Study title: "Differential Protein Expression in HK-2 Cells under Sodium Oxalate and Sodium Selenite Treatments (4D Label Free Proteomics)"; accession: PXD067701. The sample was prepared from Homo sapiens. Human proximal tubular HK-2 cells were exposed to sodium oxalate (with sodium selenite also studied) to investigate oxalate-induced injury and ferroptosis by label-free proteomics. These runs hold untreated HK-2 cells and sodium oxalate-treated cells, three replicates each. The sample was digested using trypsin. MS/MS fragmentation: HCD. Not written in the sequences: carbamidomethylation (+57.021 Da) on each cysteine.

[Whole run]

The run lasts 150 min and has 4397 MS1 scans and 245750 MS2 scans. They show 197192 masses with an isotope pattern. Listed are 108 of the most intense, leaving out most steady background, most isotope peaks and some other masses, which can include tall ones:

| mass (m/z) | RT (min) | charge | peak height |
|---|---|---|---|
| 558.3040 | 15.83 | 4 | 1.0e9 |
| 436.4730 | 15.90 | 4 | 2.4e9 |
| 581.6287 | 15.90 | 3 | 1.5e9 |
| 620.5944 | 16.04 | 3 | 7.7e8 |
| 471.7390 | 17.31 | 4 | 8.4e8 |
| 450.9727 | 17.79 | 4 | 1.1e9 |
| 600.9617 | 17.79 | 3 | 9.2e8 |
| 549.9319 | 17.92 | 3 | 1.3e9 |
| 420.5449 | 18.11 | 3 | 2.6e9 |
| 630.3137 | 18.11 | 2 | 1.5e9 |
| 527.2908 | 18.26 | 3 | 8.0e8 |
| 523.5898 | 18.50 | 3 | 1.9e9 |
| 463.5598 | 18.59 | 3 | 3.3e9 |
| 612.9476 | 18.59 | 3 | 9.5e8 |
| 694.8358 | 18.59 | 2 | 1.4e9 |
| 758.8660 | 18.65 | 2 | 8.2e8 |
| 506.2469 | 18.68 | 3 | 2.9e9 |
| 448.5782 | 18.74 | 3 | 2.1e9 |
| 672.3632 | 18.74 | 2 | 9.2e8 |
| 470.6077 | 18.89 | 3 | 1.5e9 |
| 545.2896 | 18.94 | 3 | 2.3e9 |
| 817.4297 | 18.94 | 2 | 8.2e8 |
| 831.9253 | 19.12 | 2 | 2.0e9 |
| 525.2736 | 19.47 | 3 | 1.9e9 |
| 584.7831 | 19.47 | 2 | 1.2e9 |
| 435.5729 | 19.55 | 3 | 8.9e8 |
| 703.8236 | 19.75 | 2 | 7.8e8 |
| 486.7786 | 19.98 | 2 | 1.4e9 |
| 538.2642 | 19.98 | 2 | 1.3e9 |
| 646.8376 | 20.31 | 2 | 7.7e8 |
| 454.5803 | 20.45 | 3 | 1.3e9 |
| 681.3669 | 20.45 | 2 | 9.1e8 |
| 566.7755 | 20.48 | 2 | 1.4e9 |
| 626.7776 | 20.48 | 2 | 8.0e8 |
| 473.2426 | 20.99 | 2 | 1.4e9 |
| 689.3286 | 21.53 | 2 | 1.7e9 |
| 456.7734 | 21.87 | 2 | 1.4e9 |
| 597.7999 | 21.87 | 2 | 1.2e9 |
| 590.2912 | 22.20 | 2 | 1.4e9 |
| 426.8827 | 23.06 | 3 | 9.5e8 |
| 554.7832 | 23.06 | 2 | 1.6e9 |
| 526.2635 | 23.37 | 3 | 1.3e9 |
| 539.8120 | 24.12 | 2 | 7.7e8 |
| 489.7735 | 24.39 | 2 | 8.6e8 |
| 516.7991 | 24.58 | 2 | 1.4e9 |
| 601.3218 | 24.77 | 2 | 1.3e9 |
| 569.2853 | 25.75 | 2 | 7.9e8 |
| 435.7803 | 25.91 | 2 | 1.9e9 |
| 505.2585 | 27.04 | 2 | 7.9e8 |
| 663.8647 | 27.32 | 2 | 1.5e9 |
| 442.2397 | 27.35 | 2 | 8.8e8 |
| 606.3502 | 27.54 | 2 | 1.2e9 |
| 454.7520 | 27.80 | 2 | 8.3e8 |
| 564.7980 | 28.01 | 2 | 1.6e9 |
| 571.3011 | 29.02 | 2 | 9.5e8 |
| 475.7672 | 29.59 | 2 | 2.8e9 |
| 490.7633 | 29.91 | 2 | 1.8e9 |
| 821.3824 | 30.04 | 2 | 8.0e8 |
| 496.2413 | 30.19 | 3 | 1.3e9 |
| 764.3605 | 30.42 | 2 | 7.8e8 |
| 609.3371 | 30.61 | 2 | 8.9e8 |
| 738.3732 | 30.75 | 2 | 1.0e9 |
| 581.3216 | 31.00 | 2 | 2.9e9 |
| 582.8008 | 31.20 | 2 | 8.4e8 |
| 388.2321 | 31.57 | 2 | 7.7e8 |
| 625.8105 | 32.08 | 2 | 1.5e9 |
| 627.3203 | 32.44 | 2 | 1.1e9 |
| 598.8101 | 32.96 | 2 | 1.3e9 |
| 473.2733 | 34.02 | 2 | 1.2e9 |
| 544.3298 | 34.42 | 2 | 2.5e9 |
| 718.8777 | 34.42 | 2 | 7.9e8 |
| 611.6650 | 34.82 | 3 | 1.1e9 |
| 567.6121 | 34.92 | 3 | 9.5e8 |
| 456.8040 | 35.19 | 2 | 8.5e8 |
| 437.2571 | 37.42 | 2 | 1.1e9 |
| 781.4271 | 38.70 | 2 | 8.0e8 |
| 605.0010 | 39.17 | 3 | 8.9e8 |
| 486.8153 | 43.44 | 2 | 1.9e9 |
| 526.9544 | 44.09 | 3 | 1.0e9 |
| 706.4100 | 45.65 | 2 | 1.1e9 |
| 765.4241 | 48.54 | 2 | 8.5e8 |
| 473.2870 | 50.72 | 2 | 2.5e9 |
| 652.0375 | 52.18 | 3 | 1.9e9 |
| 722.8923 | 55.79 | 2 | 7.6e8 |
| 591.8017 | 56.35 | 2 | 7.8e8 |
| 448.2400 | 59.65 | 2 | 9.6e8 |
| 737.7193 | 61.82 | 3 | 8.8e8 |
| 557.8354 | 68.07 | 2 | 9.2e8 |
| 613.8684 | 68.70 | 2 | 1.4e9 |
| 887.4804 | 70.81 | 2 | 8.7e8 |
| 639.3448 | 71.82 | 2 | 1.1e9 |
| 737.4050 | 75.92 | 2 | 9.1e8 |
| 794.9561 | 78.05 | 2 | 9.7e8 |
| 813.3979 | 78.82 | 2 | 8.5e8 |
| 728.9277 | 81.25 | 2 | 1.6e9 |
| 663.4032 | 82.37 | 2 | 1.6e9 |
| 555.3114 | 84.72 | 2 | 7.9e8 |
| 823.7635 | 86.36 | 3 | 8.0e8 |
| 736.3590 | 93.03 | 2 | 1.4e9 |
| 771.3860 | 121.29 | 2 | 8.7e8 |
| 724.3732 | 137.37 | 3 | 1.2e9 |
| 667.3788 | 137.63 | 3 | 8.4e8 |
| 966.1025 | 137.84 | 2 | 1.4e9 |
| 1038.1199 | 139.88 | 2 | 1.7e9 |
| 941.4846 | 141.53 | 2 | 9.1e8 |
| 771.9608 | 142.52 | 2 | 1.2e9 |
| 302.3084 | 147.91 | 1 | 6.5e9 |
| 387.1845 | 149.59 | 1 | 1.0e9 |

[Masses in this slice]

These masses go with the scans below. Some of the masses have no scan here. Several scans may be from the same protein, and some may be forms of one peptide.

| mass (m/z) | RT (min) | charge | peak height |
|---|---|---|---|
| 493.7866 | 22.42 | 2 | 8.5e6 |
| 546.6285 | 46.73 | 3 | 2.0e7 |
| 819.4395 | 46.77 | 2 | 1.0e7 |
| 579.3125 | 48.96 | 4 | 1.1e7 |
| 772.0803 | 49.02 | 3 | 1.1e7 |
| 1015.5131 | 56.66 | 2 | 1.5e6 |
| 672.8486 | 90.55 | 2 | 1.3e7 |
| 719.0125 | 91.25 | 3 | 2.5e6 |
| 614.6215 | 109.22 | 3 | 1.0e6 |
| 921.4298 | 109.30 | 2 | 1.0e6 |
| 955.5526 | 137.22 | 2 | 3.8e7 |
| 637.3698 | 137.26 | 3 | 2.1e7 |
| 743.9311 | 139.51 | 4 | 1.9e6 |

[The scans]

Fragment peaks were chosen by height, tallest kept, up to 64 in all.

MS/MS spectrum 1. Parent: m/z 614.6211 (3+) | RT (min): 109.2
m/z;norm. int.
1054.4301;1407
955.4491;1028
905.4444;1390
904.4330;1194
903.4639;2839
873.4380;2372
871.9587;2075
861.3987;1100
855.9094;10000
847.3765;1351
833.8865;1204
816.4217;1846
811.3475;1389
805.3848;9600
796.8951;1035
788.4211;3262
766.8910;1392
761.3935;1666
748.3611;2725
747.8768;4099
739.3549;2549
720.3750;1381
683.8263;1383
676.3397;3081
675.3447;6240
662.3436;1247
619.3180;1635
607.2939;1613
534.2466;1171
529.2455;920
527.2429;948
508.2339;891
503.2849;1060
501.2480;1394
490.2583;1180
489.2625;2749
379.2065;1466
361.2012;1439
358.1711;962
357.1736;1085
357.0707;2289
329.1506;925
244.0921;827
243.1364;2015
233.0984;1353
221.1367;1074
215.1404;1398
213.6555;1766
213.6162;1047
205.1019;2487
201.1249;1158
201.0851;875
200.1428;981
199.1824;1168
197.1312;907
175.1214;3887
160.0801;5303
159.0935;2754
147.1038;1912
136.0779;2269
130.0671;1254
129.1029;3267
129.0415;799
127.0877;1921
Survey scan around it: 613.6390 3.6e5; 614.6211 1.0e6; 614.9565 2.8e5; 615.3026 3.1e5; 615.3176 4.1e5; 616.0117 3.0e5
Peak annotations:
mz,ion
175.1214,y1
361.2012,y2
489.2625,y3
675.3447,y4
788.4211,y5
527.2429,y7++
619.3180,y9++
683.8263,y10++
747.8768,y11++
805.3848,y12++
855.9094,y13++
233.0984,b2
1054.4301,b9
739.3549,y11-NH3++
847.3765,y13-NH3++
205.1019,a2
329.1506,int. QEA
159.0935,immonium W
Shortlist:
* MTDQEAIQDLWQWR + a sodium ion in place of a proton (+21.982 Da) (site open) 90%
From: Nucleophosmin (NPM1, P06748)

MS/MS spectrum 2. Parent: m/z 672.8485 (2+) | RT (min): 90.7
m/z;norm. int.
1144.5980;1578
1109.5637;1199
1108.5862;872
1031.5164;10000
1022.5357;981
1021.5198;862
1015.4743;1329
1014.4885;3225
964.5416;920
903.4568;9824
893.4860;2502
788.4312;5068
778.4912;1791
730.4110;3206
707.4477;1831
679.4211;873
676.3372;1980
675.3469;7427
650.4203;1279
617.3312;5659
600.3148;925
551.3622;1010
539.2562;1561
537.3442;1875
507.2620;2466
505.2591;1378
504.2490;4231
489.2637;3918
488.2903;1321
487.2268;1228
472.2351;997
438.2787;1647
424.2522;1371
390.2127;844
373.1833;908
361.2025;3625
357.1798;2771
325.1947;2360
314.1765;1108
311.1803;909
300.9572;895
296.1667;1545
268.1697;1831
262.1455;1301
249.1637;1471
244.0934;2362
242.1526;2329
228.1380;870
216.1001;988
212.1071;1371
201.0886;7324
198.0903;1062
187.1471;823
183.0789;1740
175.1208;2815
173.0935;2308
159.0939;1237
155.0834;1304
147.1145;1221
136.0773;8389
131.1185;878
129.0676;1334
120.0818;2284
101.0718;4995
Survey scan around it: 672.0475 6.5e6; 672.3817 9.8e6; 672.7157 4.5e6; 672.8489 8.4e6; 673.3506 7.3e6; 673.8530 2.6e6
Compared with scan 1, the neutral mass is about 497.16 Da lighter. Shared peaks include scan 1's y1, y2, y3, y4 and y5.
Peak annotations:
mz,ion
175.1208,y1
361.2025,y2
489.2637,y3
675.3469,y4
788.4312,y5
903.4568,y6
1031.5164,y7
1144.5980,y8
201.0886,b2
314.1765,b3
472.2351,y3-NH3
1014.4885,y7-NH3
507.2620,y7-H2O++
183.0789,b2-H2O
296.1667,b3-H2O
539.2562,b5-H2O
173.0935,a2
216.1001,int. QD-CO
242.1526,int. IQ
244.0934,int. QD
357.1798,int. IQD
101.0718,immonium Q
159.0939,immonium W
Shortlist:
* EAIQDLWQWR 99%
From: Nucleophosmin (NPM1, P06748)

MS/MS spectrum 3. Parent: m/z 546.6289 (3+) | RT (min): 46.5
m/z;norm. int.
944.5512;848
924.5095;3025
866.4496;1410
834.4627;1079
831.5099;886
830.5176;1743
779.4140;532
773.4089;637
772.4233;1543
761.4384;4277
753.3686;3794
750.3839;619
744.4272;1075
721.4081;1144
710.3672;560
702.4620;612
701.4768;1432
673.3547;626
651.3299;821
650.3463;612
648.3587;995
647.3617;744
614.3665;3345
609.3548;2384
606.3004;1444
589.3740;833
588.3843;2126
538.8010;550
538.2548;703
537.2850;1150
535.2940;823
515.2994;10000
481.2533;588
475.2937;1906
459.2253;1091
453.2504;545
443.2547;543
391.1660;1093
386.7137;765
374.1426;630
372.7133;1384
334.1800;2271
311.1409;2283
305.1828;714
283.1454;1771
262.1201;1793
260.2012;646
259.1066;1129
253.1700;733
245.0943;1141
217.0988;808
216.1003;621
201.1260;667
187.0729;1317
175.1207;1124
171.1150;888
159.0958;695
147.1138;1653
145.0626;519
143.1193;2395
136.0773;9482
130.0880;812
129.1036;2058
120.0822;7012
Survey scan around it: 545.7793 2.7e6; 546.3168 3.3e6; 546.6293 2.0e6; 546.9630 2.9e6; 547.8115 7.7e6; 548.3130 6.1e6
Peak annotations:
mz,ion
147.1138,y1
260.2012,y2
606.3004,y5
753.3686,y6
866.4496,y7
609.3548,b5
305.1828,b5++
772.4233,b6
386.7137,b6++
443.2547,b7++
129.1036,y1-H2O
130.0880,y1-NH3
253.1700,b2-NH3
175.1207,b3-H2O++
744.4272,a6
481.2533,int. YLFG
120.0822,immonium F
136.0773,immonium Y
Shortlist:
* LRPQNYLFGCELK 99%
From: Nucleophosmin (NPM1, P06748)

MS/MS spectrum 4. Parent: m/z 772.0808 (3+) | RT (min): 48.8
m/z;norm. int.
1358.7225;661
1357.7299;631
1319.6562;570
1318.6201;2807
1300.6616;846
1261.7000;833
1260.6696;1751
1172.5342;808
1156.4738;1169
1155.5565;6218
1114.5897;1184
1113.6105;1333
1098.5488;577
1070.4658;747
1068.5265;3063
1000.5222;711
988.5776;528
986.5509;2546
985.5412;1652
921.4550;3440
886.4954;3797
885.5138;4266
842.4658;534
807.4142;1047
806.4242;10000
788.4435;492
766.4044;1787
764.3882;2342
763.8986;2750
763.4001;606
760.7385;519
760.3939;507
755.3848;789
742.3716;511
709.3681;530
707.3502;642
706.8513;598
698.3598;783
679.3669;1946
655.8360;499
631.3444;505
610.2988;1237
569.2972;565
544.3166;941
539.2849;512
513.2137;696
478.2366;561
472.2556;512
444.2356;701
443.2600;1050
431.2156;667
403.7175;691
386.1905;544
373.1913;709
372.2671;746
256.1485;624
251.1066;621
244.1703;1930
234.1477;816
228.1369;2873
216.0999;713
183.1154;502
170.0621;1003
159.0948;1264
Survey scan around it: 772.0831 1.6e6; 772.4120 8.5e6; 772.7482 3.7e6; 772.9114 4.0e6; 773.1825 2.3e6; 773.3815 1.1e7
Peak annotations:
mz,ion
234.1477,y2
885.5138,y8
443.2600,y8++
986.5509,y9
216.0999,b2
1070.4658,b9-NH3
655.8360,b11-H2O++
706.8513,b12-NH3++
766.4044,p-NH3+++
159.0948,immonium W
707.3502,b12-NH3++ isotope
Shortlist:
* QSTWEKPDDLKTPAEQLLSK 90%
From: Pre-mRNA-processing factor 40 homolog A (PRPF40A, O75400)

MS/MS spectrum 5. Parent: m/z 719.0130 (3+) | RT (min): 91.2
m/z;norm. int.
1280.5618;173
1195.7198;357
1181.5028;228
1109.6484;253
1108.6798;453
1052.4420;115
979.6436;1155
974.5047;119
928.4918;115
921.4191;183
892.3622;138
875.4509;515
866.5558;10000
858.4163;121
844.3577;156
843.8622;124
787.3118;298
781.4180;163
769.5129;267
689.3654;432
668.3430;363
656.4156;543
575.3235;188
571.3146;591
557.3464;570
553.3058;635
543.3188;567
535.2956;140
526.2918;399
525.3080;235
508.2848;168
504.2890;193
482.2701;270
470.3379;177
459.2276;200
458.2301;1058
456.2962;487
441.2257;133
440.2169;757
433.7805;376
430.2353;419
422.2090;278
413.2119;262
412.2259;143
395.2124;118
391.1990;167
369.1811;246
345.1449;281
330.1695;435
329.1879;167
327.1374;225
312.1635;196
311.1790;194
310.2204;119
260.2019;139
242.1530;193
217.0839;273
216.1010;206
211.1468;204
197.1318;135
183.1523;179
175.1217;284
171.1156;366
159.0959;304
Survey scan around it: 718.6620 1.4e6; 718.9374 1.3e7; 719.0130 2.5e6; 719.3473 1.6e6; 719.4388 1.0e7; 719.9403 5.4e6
Peak annotations:
mz,ion
175.1217,y1
391.1990,y3
504.2890,y4
575.3235,y5
689.3654,y6
875.4509,y7
974.5047,y8
329.1879,b3
921.4191,b8
1052.4420,b9
1181.5028,b10
1280.5618,b11
858.4163,y7-NH3
311.1790,b3-H2O
312.1635,b3-NH3
440.2169,b4-NH3
159.0959,immonium W
Shortlist:
* KAEQMFGEMEVWNAISER 90%
From: Pre-mRNA-processing factor 40 homolog A (PRPF40A, O75400)

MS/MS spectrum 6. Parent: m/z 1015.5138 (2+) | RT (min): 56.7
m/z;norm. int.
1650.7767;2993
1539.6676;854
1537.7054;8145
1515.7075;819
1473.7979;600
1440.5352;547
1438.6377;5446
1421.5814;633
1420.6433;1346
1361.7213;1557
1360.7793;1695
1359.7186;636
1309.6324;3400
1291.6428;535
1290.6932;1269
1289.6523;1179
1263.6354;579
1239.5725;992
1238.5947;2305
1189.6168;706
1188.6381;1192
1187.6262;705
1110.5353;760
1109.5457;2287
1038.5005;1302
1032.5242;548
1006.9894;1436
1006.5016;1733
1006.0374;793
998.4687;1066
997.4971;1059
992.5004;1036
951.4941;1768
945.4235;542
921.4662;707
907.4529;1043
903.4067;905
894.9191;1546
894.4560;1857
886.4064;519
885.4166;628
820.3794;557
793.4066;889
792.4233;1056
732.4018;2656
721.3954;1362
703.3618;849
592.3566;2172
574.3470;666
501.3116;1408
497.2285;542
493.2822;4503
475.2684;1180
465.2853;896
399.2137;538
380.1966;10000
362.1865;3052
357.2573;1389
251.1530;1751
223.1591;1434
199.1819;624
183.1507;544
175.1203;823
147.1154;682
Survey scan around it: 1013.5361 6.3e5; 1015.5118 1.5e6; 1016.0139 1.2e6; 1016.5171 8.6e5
Peak annotations:
mz,ion
147.1154,y1
357.2573,y3
501.3116,y5
793.4066,y7
907.4529,y8
1038.5005,y9
1109.5457,y10
1238.5947,y11
1309.6324,y12
1438.6377,y13
1537.7054,y14
1650.7767,y15
894.4560,y16++
380.1966,b3
493.2822,b4
592.3566,b5
721.3954,b6
792.4233,b7
921.4662,b8
992.5004,b9
1420.6433,y13-H2O
885.4166,y16-H2O++
362.1865,b3-H2O
475.2684,b4-H2O
574.3470,b5-H2O
465.2853,a4
1006.5016,p-H2O++
1006.9894,p-NH3++
223.1591,int. LH-CO
251.1530,int. LH
Shortlist:
* ELHIVEAEAMNYEGSPIK 99%
From: Nucleophosmin (NPM1, P06748)

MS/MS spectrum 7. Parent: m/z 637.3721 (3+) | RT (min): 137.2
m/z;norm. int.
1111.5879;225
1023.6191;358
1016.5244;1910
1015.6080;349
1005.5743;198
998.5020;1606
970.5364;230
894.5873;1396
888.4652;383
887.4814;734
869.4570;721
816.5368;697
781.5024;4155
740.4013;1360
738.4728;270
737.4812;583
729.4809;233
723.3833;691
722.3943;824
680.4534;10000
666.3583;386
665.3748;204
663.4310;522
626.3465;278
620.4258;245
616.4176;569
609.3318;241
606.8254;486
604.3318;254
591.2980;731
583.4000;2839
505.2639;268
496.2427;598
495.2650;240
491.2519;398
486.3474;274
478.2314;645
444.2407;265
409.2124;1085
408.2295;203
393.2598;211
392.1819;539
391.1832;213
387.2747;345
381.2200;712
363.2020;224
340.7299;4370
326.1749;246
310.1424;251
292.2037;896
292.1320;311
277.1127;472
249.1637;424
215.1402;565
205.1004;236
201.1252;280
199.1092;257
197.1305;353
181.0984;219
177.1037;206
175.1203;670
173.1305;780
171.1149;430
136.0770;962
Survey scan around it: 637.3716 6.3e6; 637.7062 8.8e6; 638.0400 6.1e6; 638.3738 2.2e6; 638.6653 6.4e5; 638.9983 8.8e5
Peak annotations:
mz,ion
175.1203,y1
387.2747,y3
486.3474,y4
583.4000,y5
292.2037,y5++
680.4534,y6
340.7299,y6++
781.5024,y7
894.5873,y8
740.4013,b8
1016.5244,b10
663.4310,y6-NH3
310.1424,b3-NH3
408.2295,b4-H2O
409.2124,b4-NH3
495.2650,b5-H2O
496.2427,b5-NH3
609.3318,b6-NH3
665.3748,b7-H2O
666.3583,b7-NH3
722.3943,b8-H2O
869.4570,b9-H2O
998.5020,b10-H2O
1111.5879,b11-H2O
171.1149,int. LG
173.1305,int. TV-CO
177.1037,int. GF-CO
181.0984,int. PT-H2O
197.1305,int. PV
199.1092,int. PT
201.1252,int. TV
205.1004,int. GF
215.1402,int. IT
491.2519,int. FEIT
Shortlist:
* QPTVSLGGFEITPPVVLR 99%
From: Nucleophosmin (NPM1, P06748)

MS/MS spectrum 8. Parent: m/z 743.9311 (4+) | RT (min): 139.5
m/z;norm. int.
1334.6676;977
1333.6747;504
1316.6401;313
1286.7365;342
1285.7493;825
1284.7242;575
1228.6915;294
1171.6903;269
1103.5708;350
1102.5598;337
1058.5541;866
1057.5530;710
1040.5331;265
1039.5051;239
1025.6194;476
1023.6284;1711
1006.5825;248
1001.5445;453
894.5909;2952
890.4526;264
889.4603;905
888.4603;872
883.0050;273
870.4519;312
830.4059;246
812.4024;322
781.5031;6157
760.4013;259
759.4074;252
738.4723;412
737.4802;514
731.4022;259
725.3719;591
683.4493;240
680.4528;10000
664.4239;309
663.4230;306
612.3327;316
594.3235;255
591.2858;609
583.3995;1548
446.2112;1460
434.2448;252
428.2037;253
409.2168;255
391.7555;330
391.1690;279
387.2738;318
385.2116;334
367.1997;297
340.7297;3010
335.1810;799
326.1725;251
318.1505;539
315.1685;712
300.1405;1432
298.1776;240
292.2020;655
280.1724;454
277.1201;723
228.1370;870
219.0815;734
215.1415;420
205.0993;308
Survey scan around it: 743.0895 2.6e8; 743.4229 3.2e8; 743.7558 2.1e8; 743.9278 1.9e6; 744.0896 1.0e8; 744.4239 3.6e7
Peak annotations:
mz,ion
387.2738,y3
583.3995,y5
292.2020,y5++
680.4528,y6
340.7297,y6++
781.5031,y7
894.5909,y8
1023.6284,y9
1284.7242,y12
1286.7365,b12
663.4230,y6-NH3
883.0050,y17-NH3++
205.0993,int. GF
215.1415,int. TL
228.1370,int. LGG
277.1201,int. FE
298.1776,int. PTV
315.1685,int. SLGG
326.1725,int. VQ(deam)P
385.2116,int. PTVS
664.4239,y6-NH3 isotope
Shortlist:
* VTLATLKM(ox)SVQ(deam)PTVSLGGFEITPPVVLR isolated at M+2 80%
* VTLATLKM(ox)SVQPTVSLGGFEITPPVVLR isolated at M+3 5%
A deamidated peptide is hard to tell from a heavier isotope of the unmodified one.
From: Nucleophosmin (NPM1, P06748)

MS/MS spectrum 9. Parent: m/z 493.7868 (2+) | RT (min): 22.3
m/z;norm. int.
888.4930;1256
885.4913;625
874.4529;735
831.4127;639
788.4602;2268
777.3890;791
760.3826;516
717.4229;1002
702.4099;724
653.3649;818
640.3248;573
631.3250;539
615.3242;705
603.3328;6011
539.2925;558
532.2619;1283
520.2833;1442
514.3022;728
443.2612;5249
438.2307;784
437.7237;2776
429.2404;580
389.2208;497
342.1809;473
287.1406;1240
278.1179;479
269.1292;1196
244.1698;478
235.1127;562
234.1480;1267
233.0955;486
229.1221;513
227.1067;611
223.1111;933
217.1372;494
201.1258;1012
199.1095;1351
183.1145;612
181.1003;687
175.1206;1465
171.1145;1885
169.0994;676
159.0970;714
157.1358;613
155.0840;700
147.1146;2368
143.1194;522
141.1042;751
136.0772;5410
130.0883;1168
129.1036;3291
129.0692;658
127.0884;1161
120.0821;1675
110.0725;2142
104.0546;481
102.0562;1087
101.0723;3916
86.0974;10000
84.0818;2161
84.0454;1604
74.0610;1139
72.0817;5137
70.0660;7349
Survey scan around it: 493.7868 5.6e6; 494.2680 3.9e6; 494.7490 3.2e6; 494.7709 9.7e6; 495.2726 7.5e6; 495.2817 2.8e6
Peak annotations:
mz,ion
147.1146,y1
234.1480,y2
717.4229,y6
788.4602,y7
443.2612,y8++
199.1095,b2
129.1036,y1-H2O
130.0883,y1-NH3
181.1003,b2-H2O
74.0610,a1
171.1145,a2
539.2925,int. PAEQL
70.0660,immonium P
84.0454,immonium E-H2O
84.0818,immonium K-NH3
86.0974,immonium L/I
101.0723,immonium Q
102.0562,immonium E
Shortlist:
* TPAEQLLSK 99%
From: Pre-mRNA-processing factor 40 homolog A (PRPF40A, O75400)

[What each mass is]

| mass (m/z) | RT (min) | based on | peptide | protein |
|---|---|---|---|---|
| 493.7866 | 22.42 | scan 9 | TPAEQLLSK | PRPF40A |
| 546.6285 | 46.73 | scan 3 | LRPQNYLFGCELK | NPM1 |
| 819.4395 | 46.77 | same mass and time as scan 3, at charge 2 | LRPQNYLFGCELK | NPM1 |
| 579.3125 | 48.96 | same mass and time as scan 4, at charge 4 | QSTWEKPDDLKTPAEQLLSK | PRPF40A |
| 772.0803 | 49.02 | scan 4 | QSTWEKPDDLKTPAEQLLSK | PRPF40A |
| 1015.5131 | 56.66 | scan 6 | ELHIVEAEAMNYEGSPIK | NPM1 |
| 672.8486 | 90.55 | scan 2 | EAIQDLWQWR | NPM1 |
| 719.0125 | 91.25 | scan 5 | KAEQMFGEMEVWNAISER | PRPF40A |
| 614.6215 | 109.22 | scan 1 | MTDQEAIQDLWQWR plus a sodium ion in place of a proton (+21.982 Da), site not determined | NPM1 |
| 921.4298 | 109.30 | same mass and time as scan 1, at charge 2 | MTDQEAIQDLWQWR with a sodium ion in place of a proton (+21.982 Da) (unlocalised) | NPM1 |
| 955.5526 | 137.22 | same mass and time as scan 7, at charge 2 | QPTVSLGGFEITPPVVLR | NPM1 |
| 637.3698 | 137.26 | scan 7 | QPTVSLGGFEITPPVVLR | NPM1 |
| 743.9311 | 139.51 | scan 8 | VTLATLKM(ox)SVQ(deam)PTVSLGGFEITPPVVLR isolated at M+2 (uncertain) | NPM1 |

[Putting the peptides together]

- Scans 1, 2, 3, 6, 7 and 8: 6 peptides of Nucleophosmin (NPM1, P06748). These scans cover residues 12-24, 56-101 and 278-291 of its 294 residues.
- Scans 4, 5 and 9: 3 peptides of Pre-mRNA-processing factor 40 homolog A (PRPF40A, O75400). These scans cover residues 165-184 and 485-502 of its 957 residues.